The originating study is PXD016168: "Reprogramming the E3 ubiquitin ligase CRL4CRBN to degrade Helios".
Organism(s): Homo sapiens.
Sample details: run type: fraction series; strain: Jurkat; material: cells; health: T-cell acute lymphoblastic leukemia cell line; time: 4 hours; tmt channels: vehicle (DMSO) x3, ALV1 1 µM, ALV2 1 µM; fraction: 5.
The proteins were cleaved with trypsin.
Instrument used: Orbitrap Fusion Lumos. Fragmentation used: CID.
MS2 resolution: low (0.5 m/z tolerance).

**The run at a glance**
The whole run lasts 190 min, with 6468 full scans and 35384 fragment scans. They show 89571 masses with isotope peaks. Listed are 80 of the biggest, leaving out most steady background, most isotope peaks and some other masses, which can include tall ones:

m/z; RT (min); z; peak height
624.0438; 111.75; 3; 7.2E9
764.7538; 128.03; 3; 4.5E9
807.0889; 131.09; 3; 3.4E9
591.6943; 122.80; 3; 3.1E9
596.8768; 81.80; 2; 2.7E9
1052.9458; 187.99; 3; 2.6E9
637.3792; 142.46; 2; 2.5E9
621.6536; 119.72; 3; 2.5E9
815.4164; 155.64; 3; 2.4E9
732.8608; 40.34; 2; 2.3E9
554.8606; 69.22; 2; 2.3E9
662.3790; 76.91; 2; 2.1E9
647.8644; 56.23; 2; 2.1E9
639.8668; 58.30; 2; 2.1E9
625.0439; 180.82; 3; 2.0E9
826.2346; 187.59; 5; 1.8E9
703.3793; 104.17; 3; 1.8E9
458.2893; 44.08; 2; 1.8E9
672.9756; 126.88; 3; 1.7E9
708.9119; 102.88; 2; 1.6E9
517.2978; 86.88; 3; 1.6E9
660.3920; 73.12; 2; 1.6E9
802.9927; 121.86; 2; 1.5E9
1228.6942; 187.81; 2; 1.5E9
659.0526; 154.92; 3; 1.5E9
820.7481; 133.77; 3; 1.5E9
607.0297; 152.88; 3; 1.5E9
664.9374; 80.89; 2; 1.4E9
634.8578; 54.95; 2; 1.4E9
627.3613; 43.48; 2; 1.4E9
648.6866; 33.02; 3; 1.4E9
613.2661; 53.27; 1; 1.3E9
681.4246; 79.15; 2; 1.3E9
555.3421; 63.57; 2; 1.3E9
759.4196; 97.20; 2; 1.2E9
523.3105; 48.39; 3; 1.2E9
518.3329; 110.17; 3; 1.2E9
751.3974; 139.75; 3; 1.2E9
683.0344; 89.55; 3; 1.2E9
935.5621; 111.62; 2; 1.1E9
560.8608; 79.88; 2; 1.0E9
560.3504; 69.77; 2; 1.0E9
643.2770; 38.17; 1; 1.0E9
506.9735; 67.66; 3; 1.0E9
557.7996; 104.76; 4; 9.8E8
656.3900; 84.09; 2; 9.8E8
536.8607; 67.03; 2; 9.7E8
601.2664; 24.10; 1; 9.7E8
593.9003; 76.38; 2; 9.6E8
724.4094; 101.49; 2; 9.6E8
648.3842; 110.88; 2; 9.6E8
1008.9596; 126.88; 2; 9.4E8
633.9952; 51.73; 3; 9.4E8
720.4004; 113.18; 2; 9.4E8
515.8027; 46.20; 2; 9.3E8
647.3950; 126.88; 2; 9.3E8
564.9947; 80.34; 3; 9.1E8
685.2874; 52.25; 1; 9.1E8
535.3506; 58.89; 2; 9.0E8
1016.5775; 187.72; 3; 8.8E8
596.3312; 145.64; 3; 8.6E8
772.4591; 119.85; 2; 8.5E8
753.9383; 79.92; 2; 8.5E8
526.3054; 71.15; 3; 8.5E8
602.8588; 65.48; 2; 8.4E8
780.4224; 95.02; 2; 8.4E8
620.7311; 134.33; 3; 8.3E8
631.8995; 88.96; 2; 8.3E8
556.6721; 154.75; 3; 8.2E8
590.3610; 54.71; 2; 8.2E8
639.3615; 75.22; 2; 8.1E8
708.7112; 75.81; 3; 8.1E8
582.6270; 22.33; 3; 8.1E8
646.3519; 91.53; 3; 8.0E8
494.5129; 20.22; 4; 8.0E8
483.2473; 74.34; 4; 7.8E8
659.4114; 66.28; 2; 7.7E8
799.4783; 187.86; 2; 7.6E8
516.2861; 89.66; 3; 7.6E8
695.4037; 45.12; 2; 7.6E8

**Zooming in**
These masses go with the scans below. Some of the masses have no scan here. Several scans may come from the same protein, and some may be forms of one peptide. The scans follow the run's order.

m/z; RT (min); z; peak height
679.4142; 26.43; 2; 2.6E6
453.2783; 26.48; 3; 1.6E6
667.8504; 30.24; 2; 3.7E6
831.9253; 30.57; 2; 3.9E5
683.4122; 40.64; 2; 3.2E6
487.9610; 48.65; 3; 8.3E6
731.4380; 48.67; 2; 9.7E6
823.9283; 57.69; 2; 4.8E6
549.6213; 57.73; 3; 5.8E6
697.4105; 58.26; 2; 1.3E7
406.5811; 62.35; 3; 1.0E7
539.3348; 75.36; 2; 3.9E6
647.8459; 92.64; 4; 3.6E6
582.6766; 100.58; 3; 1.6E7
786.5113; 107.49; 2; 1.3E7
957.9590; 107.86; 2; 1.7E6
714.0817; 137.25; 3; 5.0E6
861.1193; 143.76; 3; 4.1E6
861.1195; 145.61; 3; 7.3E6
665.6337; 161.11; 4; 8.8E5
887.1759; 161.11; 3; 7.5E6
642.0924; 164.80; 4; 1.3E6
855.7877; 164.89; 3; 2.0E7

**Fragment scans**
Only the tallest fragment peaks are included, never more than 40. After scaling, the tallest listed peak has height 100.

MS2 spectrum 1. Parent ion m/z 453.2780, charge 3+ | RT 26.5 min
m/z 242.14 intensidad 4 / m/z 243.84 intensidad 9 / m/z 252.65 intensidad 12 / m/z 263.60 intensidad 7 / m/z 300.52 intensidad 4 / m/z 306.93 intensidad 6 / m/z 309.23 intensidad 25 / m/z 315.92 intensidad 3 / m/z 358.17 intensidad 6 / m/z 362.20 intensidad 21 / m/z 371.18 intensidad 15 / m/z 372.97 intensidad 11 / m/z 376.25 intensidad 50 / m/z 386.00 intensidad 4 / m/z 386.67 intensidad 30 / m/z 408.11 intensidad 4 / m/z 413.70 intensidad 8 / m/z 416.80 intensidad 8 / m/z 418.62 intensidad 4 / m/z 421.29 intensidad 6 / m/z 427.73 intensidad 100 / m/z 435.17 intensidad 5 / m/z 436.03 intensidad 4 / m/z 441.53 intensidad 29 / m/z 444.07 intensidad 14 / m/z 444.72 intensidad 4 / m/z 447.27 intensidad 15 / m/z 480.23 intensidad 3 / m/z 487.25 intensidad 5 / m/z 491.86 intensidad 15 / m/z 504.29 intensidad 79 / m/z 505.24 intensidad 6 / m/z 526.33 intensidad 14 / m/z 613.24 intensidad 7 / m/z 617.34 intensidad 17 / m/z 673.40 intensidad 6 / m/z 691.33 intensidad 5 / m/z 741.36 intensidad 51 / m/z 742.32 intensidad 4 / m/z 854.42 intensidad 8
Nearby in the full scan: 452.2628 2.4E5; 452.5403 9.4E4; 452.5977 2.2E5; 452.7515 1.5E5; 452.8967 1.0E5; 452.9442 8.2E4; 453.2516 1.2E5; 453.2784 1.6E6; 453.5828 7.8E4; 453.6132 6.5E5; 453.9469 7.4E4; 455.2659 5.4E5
Putative IDs: {"[TMT6plex]-QPASQLQK[TMT6plex]": "99%"}
Protein: MICOS complex subunit MIC60 (IMMT, Q16891)
Labelled peaks: 376.25 -> y1+ | 504.29 -> y2+ | 252.65 -> y2++ | 617.34 -> y3+ | 309.23 -> y3++ | 372.97 -> y4++ | 416.80 -> y5++ | 526.33 -> b3+ | 613.24 -> b4+ | 741.36 -> b5+ | 371.18 -> b5++ | 854.42 -> b6+ | 427.73 -> b6++ | 487.25 -> y2-NH3+ | 362.20 -> b5-H2O++ | 491.86 -> b7++ or y7-H2O++ | 447.27 -> prec-H2O+++ | 505.24 -> y2+ 13C | 742.32 -> b5+ 13C

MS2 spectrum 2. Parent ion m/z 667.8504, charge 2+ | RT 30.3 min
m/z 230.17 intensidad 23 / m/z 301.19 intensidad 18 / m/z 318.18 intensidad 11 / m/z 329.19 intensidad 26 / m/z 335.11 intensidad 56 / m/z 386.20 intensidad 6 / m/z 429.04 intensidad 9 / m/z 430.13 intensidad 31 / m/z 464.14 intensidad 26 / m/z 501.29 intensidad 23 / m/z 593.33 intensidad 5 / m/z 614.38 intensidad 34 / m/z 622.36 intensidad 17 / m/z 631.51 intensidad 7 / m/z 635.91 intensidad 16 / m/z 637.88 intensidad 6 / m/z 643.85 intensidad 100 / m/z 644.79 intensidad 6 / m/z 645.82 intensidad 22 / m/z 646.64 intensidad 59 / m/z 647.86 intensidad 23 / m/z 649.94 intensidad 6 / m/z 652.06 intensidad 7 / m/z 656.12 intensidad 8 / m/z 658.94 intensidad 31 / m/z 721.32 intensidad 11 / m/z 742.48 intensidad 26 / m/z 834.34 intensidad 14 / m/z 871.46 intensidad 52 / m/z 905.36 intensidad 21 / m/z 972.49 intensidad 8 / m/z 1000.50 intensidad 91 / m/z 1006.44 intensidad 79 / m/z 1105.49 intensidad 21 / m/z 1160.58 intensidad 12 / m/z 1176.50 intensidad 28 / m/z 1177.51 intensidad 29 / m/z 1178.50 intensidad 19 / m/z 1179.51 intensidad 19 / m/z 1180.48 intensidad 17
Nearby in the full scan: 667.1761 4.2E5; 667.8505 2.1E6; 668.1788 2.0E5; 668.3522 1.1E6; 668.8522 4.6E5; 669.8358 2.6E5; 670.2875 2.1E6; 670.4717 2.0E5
Putative IDs: {"[TMT6plex]-VTALQEEC[Carbamidomethyl]R": "99%"}
Protein: GRIP and coiled-coil domain-containing protein 2 (GCC2, Q8IWJ2)
Labelled peaks: 335.11 -> y2+ | 464.14 -> y3+ | 593.33 -> y4+ | 721.32 -> y5+ | 834.34 -> y6+ | 905.36 -> y7+ | 1006.44 -> y8+ | 329.19 -> b1+ | 430.13 -> b2+ | 501.29 -> b3+ | 614.38 -> b4+ | 742.48 -> b5+ | 871.46 -> b6+ | 1000.50 -> b7+ | 1160.58 -> b8+ | 318.18 -> y2-NH3+ | 301.19 -> a1+ | 972.49 -> a7+ | 658.94 -> prec-H2O++

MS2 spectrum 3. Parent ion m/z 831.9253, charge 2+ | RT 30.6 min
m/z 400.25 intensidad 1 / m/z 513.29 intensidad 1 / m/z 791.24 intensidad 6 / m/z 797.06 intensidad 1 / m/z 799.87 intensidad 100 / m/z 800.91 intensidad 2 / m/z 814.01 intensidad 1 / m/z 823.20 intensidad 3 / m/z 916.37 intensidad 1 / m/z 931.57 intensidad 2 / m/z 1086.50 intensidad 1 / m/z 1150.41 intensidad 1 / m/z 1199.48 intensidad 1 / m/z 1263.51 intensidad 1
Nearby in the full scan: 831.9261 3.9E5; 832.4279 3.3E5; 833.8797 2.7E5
Putative IDs: {"[TMT6plex]-GILSM[Oxidation]ANSGPNSNR": "60%"}
Protein: RING-type E3 ubiquitin-protein ligase PPIL2 (PPIL2, Q13356), if the peptide is right
Labelled peaks: 400.25 -> b2+ | 513.29 -> b3+

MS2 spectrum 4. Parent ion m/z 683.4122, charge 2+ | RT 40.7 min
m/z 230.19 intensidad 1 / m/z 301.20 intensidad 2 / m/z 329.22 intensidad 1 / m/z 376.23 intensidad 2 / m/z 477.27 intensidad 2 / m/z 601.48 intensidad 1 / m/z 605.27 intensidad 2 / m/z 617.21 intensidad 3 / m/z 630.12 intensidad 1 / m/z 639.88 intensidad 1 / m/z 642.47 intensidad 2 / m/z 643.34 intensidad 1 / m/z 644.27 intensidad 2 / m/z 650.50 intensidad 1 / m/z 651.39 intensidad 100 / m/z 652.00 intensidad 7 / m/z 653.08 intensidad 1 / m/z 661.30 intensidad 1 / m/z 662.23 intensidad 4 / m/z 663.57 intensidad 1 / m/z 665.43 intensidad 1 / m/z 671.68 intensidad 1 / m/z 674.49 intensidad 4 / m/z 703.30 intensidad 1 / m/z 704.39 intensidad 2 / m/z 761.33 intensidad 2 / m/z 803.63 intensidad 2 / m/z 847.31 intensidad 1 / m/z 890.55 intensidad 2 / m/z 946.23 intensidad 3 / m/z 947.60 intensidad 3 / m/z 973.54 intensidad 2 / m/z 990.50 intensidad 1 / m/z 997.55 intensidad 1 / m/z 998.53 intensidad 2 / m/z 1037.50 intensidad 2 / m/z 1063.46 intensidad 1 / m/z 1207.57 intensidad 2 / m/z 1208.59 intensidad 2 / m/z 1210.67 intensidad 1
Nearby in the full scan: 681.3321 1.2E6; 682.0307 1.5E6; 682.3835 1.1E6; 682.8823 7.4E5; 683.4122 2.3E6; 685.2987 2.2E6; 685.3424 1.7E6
Putative IDs: {"[TMT6plex]-VM[Oxidation]SVVQTK[TMT6plex]": "90%"}
Protein: Host cell factor 1 (HCFC1, P51610)
Labelled peaks: 605.27 -> y3+ | 704.39 -> y4+ | 662.23 -> b4+ | 973.54 -> b7-NH3+ | 674.49 -> prec-H2O++

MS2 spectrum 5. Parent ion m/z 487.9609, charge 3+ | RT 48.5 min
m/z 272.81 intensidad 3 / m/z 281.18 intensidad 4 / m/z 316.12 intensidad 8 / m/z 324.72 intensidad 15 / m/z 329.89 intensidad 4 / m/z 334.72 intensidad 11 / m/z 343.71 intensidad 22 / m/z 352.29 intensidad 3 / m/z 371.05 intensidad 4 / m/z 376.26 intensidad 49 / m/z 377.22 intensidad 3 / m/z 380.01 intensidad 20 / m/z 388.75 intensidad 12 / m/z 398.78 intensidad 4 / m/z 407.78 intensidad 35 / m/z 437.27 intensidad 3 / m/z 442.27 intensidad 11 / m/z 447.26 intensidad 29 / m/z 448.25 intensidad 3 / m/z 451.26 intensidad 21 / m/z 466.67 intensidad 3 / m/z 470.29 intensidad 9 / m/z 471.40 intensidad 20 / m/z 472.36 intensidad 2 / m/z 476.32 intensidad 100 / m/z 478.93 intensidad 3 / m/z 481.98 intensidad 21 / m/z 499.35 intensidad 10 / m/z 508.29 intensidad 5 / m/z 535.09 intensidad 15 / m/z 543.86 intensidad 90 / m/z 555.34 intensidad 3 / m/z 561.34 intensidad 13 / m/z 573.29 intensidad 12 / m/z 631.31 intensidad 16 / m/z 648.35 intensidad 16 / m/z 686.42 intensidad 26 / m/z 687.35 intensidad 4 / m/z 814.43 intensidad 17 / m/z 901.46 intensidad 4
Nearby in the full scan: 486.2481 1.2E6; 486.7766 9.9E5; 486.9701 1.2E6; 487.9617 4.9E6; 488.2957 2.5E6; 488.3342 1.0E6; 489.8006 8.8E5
Putative IDs: {"[TMT6plex]-IETLQSNAK[TMT6plex]": "99%"}
Protein: GRIP and coiled-coil domain-containing protein 2 (GCC2, Q8IWJ2)
Labelled peaks: 376.26 -> y1+ | 447.26 -> y2+ | 561.34 -> y3+ | 281.18 -> y3++ | 648.35 -> y4+ | 324.72 -> y4++ | 388.75 -> y5++ | 573.29 -> b3+ | 686.42 -> b4+ | 343.71 -> b4++ | 814.43 -> b5+ | 407.78 -> b5++ | 901.46 -> b6+ | 451.26 -> b6++ | 508.29 -> b7++ | 543.86 -> b8++ | 631.31 -> y4-NH3+ | 555.34 -> b3-H2O+ | 334.72 -> b4-H2O++ | 398.78 -> b5-H2O++ | 442.27 -> b6-H2O++ | 499.35 -> b7-H2O++ | 316.12 -> y4-NH3++ or y4-H2O++ | 481.98 -> prec-H2O+++ | 377.22 -> y1+ 13C | 448.25 -> y2+ 13C | 687.35 -> b4+ 13C

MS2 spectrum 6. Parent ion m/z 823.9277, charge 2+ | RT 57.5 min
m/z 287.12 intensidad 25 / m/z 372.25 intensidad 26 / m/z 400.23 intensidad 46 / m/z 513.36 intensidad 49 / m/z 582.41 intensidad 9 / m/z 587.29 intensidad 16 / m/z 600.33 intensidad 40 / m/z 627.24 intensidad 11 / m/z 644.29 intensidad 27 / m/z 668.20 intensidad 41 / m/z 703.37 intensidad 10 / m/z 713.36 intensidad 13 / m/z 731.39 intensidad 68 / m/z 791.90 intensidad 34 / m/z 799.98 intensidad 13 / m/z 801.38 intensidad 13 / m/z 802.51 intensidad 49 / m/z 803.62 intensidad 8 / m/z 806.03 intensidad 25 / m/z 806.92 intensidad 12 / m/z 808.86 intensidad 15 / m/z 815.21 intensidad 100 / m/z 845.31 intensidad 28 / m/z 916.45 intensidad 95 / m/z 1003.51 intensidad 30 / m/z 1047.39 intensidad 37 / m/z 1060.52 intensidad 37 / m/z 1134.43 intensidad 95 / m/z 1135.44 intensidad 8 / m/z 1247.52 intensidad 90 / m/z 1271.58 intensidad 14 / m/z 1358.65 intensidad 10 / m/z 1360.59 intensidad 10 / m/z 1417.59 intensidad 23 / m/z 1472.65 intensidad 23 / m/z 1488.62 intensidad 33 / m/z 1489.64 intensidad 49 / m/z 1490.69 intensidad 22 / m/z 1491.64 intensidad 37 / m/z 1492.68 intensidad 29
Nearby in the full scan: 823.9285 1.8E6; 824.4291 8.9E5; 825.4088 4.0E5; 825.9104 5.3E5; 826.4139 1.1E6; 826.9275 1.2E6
Putative IDs: {"[TMT6plex]-GILSMANSGPNSNR": "99%"}
Protein: RING-type E3 ubiquitin-protein ligase PPIL2 (PPIL2, Q13356)
Labelled peaks: 587.29 -> y5+ | 644.29 -> y6+ | 845.31 -> y8+ | 1047.39 -> y10+ | 1134.43 -> y11+ | 1247.52 -> y12+ | 1360.59 -> y13+ | 287.12 -> b1+ | 400.23 -> b2+ | 513.36 -> b3+ | 600.33 -> b4+ | 802.51 -> b6+ | 1003.51 -> b8+ | 1060.52 -> b9+ | 1271.58 -> b11+ | 1358.65 -> b12+ | 1472.65 -> b13+ | 627.24 -> y6-NH3+ | 582.41 -> b4-H2O+ | 713.36 -> b5-H2O+ | 372.25 -> a2+ | 703.37 -> a5+ | 731.39 -> b5+ or y7+ | 916.45 -> y9+ or b7+ | 815.21 -> prec-H2O++ | 803.62 -> b6+ 13C | 1135.44 -> y11+ 13C

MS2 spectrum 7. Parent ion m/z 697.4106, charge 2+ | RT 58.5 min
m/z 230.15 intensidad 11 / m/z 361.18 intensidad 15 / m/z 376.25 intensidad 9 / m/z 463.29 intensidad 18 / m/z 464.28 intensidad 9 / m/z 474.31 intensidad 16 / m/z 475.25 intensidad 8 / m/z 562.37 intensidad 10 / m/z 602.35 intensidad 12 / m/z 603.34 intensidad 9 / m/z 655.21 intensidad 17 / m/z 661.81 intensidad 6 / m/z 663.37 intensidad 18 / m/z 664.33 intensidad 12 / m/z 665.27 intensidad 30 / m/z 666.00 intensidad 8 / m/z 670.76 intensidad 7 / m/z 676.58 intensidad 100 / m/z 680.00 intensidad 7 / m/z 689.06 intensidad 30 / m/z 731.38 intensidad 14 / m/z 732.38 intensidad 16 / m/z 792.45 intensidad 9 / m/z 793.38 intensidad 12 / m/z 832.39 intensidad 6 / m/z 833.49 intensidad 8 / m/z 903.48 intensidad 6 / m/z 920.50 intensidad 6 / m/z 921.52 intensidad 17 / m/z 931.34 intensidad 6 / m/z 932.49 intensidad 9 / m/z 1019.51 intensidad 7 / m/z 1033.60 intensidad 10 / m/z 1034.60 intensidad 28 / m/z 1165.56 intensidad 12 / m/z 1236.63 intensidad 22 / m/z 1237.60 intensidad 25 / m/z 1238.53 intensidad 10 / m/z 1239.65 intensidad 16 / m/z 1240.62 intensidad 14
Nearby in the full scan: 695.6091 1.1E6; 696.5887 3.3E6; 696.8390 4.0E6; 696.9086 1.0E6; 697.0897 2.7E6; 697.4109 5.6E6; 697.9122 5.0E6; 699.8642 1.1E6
Putative IDs: {"[TMT6plex]-MLQETVSK[TMT6plex]": "99%"}
Protein: GRIP and coiled-coil domain-containing protein 2 (GCC2, Q8IWJ2)
Labelled peaks: 376.25 -> y1+ | 463.29 -> y2+ | 562.37 -> y3+ | 663.37 -> y4+ | 792.45 -> y5+ | 920.50 -> y6+ | 1033.60 -> y7+ | 361.18 -> b1+ | 474.31 -> b2+ | 602.35 -> b3+ | 731.38 -> b4+ | 832.39 -> b5+ | 931.34 -> b6+

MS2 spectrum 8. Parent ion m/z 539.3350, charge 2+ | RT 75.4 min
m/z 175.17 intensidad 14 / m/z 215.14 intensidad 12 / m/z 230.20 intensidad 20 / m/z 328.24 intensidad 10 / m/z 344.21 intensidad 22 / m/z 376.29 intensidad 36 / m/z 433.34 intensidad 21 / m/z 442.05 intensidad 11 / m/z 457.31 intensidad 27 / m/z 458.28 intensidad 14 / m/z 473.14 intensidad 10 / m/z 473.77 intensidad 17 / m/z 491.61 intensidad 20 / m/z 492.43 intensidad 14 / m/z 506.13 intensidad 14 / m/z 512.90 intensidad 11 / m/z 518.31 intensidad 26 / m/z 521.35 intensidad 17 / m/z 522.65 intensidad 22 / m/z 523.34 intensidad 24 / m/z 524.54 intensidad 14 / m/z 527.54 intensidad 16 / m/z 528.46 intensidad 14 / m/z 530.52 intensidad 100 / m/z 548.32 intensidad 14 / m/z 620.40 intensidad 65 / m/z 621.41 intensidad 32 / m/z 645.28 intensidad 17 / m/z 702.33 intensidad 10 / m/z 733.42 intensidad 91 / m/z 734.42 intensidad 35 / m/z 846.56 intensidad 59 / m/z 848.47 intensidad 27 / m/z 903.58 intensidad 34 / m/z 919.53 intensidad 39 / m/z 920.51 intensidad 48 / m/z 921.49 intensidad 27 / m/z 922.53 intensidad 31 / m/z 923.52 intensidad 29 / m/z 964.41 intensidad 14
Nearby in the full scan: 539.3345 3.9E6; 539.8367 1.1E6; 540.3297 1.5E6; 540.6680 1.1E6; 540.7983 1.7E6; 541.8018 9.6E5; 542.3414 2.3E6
Putative IDs: {"[TMT6plex]-NLYIIGR": "99%"}
Protein: Bromodomain and WD repeat-containing protein 1 (BRWD1, Q9NSI6)
Labelled peaks: 175.17 -> y1+ | 458.28 -> y4+ | 621.41 -> y5+ | 734.42 -> y6+ | 344.21 -> b1+ | 457.31 -> b2+ | 620.40 -> b3+ | 733.42 -> b4+ | 846.56 -> b5+ | 903.58 -> b6+ | 215.14 -> y2-NH3+ | 328.24 -> y3-NH3+ | 530.52 -> prec-H2O++

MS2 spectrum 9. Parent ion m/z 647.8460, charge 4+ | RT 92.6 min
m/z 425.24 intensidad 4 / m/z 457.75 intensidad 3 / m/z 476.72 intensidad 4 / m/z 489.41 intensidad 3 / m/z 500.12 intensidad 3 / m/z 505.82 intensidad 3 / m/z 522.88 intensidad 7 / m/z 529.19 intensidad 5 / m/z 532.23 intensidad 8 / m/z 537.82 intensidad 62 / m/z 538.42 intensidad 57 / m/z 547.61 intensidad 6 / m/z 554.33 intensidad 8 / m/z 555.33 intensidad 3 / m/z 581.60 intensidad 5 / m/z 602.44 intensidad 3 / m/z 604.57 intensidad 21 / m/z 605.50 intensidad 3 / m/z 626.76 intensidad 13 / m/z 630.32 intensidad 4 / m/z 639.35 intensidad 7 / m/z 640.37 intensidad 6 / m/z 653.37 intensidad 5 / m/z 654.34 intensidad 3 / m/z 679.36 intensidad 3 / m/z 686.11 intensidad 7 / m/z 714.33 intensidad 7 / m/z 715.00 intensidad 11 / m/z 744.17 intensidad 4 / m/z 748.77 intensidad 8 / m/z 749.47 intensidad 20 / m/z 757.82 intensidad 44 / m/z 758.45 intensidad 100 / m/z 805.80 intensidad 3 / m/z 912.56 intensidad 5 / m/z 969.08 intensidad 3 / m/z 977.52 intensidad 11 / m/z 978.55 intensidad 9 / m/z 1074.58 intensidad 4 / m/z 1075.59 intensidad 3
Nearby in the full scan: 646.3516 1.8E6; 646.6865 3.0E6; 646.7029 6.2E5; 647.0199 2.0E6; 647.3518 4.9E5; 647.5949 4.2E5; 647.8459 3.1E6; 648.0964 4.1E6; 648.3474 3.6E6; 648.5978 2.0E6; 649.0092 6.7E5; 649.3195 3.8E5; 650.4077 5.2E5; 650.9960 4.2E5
Putative IDs: {"[TMT6plex]-GRPPEMPVNYGSPPNLVEIHR": "99%"}
Protein: Bromodomain and WD repeat-containing protein 1 (BRWD1, Q9NSI6)
Labelled peaks: 554.33 -> y4+ | 653.37 -> y5+ | 977.52 -> y8+ | 1074.58 -> y9+ | 537.82 -> y9++ | 581.60 -> y10++ | 532.23 -> y14+++ | 604.57 -> b9++ | 686.11 -> b10++ | 714.33 -> b11++ | 757.82 -> b12++ | 748.77 -> y13++ or b12-H2O++ | 555.33 -> y4+ 13C | 978.55 -> y8+ 13C

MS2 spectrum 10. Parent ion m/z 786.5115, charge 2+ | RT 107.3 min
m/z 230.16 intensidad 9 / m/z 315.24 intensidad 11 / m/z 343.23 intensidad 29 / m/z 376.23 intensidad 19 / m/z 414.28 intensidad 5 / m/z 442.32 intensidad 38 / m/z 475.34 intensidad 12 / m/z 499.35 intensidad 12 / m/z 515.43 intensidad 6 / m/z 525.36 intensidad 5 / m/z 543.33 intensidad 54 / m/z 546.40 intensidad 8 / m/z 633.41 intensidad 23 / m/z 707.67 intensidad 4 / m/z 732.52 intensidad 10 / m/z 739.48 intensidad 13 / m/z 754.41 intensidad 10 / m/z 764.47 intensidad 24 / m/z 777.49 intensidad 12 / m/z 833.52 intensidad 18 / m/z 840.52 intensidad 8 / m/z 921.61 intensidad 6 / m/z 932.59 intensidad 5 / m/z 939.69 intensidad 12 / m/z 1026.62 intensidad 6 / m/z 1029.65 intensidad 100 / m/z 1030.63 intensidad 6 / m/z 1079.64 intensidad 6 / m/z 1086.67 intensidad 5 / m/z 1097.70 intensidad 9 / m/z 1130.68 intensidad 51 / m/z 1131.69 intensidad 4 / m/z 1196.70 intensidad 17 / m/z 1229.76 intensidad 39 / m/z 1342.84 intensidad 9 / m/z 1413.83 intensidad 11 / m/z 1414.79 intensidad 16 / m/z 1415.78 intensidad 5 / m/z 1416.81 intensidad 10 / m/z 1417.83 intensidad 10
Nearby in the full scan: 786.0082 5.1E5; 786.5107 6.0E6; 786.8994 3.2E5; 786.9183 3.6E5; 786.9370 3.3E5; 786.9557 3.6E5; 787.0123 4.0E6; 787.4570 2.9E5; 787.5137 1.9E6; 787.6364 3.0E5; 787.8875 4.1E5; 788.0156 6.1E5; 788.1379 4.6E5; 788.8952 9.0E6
Putative IDs: {"[TMT6plex]-LVTPVTVSAVK[TMT6plex]": "99%"}
Protein: Host cell factor 1 (HCFC1, P51610)
Labelled peaks: 376.23 -> y1+ | 475.34 -> y2+ | 546.40 -> y3+ | 633.41 -> y4+ | 732.52 -> y5+ | 833.52 -> y6+ | 932.59 -> y7+ | 1029.65 -> y8+ | 1130.68 -> y9+ | 1229.76 -> y10+ | 343.23 -> b1+ | 442.32 -> b2+ | 543.33 -> b3+ | 739.48 -> b5+ | 840.52 -> b6+ | 939.69 -> b7+ | 1026.62 -> b8+ | 1097.70 -> b9+ | 1196.70 -> b10+ | 525.36 -> b3-H2O+ | 921.61 -> b7-H2O+ | 1079.64 -> b9-H2O+ | 315.24 -> a1+ | 414.28 -> a2+ | 777.49 -> prec-H2O++ | 1030.63 -> y8+ 13C | 1131.69 -> y9+ 13C

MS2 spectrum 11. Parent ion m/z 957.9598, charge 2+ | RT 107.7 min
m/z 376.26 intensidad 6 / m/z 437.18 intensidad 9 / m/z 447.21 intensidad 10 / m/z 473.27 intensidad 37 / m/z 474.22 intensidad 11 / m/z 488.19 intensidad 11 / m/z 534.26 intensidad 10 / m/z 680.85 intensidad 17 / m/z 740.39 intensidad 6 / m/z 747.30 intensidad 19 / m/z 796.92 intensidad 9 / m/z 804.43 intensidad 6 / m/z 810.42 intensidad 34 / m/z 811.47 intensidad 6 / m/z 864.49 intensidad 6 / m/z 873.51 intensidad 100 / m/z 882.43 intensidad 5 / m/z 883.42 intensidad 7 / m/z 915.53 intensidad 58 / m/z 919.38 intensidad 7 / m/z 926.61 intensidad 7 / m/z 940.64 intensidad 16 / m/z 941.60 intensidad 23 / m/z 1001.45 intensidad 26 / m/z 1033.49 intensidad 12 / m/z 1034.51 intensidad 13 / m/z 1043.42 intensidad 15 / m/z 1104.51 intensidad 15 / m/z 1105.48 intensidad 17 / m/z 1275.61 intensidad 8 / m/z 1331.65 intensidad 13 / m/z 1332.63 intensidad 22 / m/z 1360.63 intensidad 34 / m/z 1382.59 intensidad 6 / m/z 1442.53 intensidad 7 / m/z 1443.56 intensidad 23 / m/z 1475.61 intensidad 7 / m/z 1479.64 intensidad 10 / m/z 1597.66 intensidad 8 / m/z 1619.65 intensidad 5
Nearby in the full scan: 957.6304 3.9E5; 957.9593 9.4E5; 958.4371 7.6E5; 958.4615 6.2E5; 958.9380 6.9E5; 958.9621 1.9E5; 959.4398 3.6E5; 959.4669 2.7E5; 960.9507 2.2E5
Putative IDs: {"C[Carbamidomethyl]YLFGGLANDSEDPK[TMT6plex]": "90%"}
Protein: Host cell factor 1 (HCFC1, P51610)
Labelled peaks: 376.26 -> y1+ | 473.27 -> y2+ | 804.43 -> y5+ | 919.38 -> y6+ | 1033.49 -> y7+ | 1104.51 -> y8+ | 1331.65 -> y11+ | 437.18 -> b3+ | 882.43 -> b8+ | 1442.53 -> b13+ | 864.49 -> b8-H2O+ | 474.22 -> y2+ 13C

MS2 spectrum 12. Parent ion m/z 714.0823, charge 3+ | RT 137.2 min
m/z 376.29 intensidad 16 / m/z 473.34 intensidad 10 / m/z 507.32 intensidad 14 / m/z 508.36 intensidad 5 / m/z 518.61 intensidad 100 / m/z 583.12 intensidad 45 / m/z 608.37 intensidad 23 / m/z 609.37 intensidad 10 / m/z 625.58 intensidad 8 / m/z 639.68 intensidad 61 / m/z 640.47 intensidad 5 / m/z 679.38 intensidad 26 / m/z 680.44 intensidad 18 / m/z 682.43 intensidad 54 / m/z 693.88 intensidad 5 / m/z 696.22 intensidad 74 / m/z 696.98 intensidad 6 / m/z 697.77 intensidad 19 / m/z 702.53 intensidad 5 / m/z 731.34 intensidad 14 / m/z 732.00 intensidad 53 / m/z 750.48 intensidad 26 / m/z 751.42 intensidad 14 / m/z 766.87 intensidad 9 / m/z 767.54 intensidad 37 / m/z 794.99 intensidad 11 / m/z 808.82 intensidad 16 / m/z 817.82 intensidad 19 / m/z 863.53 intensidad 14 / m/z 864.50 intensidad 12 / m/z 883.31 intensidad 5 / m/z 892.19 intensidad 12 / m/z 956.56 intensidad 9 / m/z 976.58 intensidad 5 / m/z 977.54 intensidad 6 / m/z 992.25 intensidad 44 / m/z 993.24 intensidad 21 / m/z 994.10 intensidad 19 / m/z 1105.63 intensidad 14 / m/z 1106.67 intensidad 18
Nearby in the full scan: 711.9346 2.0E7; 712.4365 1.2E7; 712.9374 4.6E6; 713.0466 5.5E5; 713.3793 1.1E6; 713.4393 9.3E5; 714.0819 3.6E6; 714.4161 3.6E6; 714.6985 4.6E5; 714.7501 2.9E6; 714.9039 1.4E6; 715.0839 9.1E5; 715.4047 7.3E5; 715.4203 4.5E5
Putative IDs: {"[TMT6plex]-EFK[TMT6plex]GDEILAATMK[TMT6plex]": "99%"}
Protein: RING-type E3 ubiquitin-protein ligase PPIL2 (PPIL2, Q13356)
Labelled peaks: 376.29 -> y1+ | 507.32 -> y2+ | 608.37 -> y3+ | 679.38 -> y4+ | 750.48 -> y5+ | 976.58 -> y7+ | 1105.63 -> y8+ | 518.61 -> b5++ | 583.12 -> b6++ | 696.22 -> b8++ | 731.34 -> b9++ | 766.87 -> b10++ | 639.68 -> y10++ or b7++ | 817.82 -> b11++ or y11++ | 863.53 -> y6+ or b3+ | 508.36 -> y2+ 13C | 609.37 -> y3+ 13C | 751.42 -> y5+ 13C

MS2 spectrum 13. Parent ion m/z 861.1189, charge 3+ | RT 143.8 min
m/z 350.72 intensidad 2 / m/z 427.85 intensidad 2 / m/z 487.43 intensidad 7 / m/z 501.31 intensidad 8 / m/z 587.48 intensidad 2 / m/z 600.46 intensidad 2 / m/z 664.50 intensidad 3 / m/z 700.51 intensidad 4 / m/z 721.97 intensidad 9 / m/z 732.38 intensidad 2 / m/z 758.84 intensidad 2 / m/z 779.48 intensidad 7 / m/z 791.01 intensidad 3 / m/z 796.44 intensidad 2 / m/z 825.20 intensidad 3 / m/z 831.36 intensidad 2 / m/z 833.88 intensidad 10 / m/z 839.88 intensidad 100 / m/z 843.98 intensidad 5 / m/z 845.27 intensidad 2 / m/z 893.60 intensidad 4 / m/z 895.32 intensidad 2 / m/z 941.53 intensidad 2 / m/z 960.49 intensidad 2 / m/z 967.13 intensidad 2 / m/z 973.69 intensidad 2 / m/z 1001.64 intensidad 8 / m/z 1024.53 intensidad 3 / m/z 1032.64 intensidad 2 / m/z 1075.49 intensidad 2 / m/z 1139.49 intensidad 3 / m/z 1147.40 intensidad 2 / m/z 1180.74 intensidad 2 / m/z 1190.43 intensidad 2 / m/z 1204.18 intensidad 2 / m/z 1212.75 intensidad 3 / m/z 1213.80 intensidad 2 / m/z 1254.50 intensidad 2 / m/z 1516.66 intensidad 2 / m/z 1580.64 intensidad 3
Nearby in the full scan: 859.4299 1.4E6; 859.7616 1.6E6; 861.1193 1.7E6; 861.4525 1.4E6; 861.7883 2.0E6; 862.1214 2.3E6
Putative IDs: {"[TMT6plex]-K[TMT6plex]LPGFPTQDDEVM[Oxidation]MLTER": "75%", "[TMT6plex]-K[TMT6plex]LPGFPTQDDEVMM[Oxidation]LTER": "25%"}
Too few site-determining ions to place the modification firmly.
Protein: Probable ATP-dependent RNA helicase DDX47 (DDX47, Q9H0S4)
Labelled peaks (best match): 1024.53 -> y8+ | 1139.49 -> y9+ | 1254.50 -> y10+ | 1580.64 -> y13+ | 791.01 -> y13++ | 587.48 -> b1+ | 700.51 -> b2+ | 1001.64 -> b5+ | 664.50 -> b8++ | 721.97 -> b9++ | 843.98 -> b11++ | 893.60 -> b12++ | 967.13 -> b13++ | 973.69 -> a5+ | 501.31 -> b5++ or y4-NH3+

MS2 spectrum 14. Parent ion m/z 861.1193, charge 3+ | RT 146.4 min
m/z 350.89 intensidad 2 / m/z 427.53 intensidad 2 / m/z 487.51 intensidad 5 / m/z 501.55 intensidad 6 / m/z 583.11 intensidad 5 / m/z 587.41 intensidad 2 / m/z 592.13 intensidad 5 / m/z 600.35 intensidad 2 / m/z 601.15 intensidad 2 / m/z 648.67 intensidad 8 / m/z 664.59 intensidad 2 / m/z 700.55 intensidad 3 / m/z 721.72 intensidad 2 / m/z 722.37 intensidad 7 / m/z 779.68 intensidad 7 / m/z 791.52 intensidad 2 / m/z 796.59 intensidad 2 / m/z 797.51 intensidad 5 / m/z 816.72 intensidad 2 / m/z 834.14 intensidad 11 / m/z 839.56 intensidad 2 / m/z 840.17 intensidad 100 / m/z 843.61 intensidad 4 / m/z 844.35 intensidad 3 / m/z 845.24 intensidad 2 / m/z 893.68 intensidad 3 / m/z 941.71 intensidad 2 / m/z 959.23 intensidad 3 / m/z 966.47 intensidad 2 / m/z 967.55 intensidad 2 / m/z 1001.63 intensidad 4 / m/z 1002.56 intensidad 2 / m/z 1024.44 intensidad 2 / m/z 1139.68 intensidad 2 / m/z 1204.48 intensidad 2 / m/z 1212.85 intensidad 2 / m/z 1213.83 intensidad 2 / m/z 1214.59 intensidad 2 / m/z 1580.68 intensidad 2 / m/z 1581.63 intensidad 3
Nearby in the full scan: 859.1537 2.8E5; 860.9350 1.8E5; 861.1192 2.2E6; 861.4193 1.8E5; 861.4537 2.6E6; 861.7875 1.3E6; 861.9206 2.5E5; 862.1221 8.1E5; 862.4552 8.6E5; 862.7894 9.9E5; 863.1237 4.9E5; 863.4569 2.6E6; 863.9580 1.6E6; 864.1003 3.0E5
Putative IDs: {"[TMT6plex]-K[TMT6plex]LPGFPTQDDEVMM[Oxidation]LTER": "70%", "[TMT6plex]-K[TMT6plex]LPGFPTQDDEVM[Oxidation]MLTER": "30%"}
Too few site-determining ions to place the modification firmly.
Protein: Probable ATP-dependent RNA helicase DDX47 (DDX47, Q9H0S4)
Labelled peaks (best match): 1580.68 -> y13+ | 587.41 -> b1+ | 700.55 -> b2+ | 797.51 -> b3+ | 1001.63 -> b5+ | 501.55 -> b5++ | 664.59 -> b8++ | 722.37 -> b9++ | 844.35 -> b11++ | 893.68 -> b12++ | 959.23 -> b13++ | 1002.56 -> b5+ 13C

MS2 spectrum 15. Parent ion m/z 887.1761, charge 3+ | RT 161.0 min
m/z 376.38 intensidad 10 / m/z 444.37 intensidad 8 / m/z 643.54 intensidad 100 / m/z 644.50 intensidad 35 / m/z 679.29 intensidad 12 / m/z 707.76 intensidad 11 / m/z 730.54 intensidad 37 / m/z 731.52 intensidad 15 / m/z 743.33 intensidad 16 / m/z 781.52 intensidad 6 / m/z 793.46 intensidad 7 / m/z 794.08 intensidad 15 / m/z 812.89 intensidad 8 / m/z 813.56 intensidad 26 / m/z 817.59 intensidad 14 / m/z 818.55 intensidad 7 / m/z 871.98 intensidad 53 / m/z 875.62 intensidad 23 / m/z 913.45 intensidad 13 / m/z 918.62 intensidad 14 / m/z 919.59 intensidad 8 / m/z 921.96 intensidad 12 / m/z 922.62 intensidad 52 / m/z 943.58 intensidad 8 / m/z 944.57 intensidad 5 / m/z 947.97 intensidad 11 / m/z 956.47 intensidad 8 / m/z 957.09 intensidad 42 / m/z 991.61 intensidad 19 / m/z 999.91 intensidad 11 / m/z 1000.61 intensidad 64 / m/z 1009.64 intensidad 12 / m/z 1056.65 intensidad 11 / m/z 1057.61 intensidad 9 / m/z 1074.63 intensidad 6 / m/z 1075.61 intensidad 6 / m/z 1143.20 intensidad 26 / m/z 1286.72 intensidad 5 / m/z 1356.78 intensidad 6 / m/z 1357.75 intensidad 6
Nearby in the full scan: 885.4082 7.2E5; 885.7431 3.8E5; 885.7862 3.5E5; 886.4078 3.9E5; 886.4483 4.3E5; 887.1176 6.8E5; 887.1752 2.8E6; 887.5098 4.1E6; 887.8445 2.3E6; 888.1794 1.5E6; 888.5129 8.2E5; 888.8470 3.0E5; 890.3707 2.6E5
Putative IDs: {"[TMT6plex]-TIPMSAIITQAGATGVTSSPGIK[TMT6plex]": "90%"}
Protein: Host cell factor 1 (HCFC1, P51610)
Labelled peaks: 376.38 -> y1+ | 643.54 -> y4+ | 730.54 -> y5+ | 817.59 -> y6+ | 918.62 -> y7+ | 1074.63 -> y9+ | 444.37 -> b2+ | 943.58 -> b7+ | 1356.78 -> b11+ | 707.76 -> b12++ | 871.98 -> b16++ | 921.96 -> b17++ | 1286.72 -> y12-NH3+ | 1357.75 -> y13-NH3+ | 679.29 -> b11++ or y13-H2O++ | 743.33 -> b13++ or y14-H2O++ | 1056.65 -> b8+ or y9-H2O+ | 644.50 -> y4+ 13C | 818.55 -> y6+ 13C | 919.59 -> y7+ 13C | 944.57 -> b7+ 13C

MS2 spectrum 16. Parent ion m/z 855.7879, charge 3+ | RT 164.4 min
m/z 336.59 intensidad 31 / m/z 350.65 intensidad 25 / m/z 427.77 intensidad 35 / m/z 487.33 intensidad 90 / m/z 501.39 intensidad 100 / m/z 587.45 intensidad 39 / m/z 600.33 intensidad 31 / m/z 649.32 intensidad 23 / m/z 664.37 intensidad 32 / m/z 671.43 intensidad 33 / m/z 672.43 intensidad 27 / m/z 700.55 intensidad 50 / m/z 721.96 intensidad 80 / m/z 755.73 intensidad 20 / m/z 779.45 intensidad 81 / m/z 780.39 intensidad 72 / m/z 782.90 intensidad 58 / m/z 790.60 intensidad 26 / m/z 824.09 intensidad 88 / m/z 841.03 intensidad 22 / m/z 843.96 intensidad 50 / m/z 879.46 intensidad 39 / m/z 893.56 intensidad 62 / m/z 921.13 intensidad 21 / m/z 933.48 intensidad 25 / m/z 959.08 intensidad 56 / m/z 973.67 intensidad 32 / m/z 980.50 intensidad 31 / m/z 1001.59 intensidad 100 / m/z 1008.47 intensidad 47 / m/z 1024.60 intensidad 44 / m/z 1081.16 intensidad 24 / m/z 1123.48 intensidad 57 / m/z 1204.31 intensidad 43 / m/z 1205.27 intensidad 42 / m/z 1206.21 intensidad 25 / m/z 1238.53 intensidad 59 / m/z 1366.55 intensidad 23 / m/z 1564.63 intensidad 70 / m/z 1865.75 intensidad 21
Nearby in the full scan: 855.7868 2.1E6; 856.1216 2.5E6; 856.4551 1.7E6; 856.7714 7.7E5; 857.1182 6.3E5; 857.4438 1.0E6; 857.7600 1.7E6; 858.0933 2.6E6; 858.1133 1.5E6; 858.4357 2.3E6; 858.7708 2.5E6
Putative IDs: {"[TMT6plex]-K[TMT6plex]LPGFPTQDDEVMMLTER": "99%"}
Protein: Probable ATP-dependent RNA helicase DDX47 (DDX47, Q9H0S4)
Labelled peaks: 649.32 -> y5+ | 780.39 -> y6+ | 879.46 -> y7+ | 1008.47 -> y8+ | 1123.48 -> y9+ | 1238.53 -> y10+ | 1366.55 -> y11+ | 1564.63 -> y13+ | 782.90 -> y13++ | 1865.75 -> y16+ | 933.48 -> y16++ | 587.45 -> b1+ | 700.55 -> b2+ | 350.65 -> b2++ | 427.77 -> b4++ | 1001.59 -> b5+ | 501.39 -> b5++ | 600.33 -> b7++ | 664.37 -> b8++ | 721.96 -> b9++ | 779.45 -> b10++ | 843.96 -> b11++ | 893.56 -> b12++ | 959.08 -> b13++ | 1024.60 -> b14++ | 1081.16 -> b15++ | 973.67 -> a5+

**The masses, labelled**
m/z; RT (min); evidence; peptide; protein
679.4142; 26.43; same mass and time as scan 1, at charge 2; [TMT6plex]-QPASQLQK[TMT6plex]; IMMT
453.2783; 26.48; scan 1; [TMT6plex]-QPASQLQK[TMT6plex]; IMMT
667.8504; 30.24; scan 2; [TMT6plex]-VTALQEEC[Carbamidomethyl]R; GCC2
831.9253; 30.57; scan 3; [TMT6plex]-GILSM[Oxidation]ANSGPNSNR (uncertain); PPIL2, if the peptide is right
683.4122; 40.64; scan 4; [TMT6plex]-VM[Oxidation]SVVQTK[TMT6plex]; HCFC1
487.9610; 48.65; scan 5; [TMT6plex]-IETLQSNAK[TMT6plex]; GCC2
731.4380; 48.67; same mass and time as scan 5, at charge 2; [TMT6plex]-IETLQSNAK[TMT6plex]; GCC2
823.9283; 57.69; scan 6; [TMT6plex]-GILSMANSGPNSNR; PPIL2
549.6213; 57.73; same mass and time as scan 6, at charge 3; [TMT6plex]-GILSMANSGPNSNR; PPIL2
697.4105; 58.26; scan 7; [TMT6plex]-MLQETVSK[TMT6plex]; GCC2
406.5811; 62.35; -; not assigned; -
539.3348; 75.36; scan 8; [TMT6plex]-NLYIIGR; BRWD1
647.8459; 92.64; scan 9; [TMT6plex]-GRPPEMPVNYGSPPNLVEIHR; BRWD1
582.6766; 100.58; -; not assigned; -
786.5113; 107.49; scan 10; [TMT6plex]-LVTPVTVSAVK[TMT6plex]; HCFC1
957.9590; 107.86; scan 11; C[Carbamidomethyl]YLFGGLANDSEDPK[TMT6plex]; HCFC1
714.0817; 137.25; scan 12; [TMT6plex]-EFK[TMT6plex]GDEILAATMK[TMT6plex]; PPIL2
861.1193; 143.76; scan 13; [TMT6plex]-K[TMT6plex]LPGFPTQDDEVM[Oxidation]MLTER (site uncertain); DDX47
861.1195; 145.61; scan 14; [TMT6plex]-K[TMT6plex]LPGFPTQDDEVMM[Oxidation]LTER (site uncertain); DDX47
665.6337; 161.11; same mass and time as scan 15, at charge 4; [TMT6plex]-TIPMSAIITQAGATGVTSSPGIK[TMT6plex]; HCFC1
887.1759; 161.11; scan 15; [TMT6plex]-TIPMSAIITQAGATGVTSSPGIK[TMT6plex]; HCFC1
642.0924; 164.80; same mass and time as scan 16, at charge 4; [TMT6plex]-K[TMT6plex]LPGFPTQDDEVMMLTER; DDX47
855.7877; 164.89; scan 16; [TMT6plex]-K[TMT6plex]LPGFPTQDDEVMMLTER; DDX47

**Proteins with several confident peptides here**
- Scans 2, 5 and 7: 3 peptides of GRIP and coiled-coil domain-containing protein 2 (GCC2, Q8IWJ2). These scans cover residues 1075-1083, 1299-1307 and 1396-1403 of its 1684 residues.
- Scans 4, 10, 11 and 15: 4 peptides of Host cell factor 1 (HCFC1, P51610). These scans cover residues 149-163, 683-690, 771-793 and 856-866 of its 2035 residues.
- Scans 6 and 12: 2 peptides of RING-type E3 ubiquitin-protein ligase PPIL2 (PPIL2, Q13356). These scans cover residues 214-226 and 364-377 of its 520 residues. Scan 3 may belong here too.
- Scans 8 and 9: 2 peptides of Bromodomain and WD repeat-containing protein 1 (BRWD1, Q9NSI6). These scans cover residues 134-154 and 767-773 of its 2320 residues.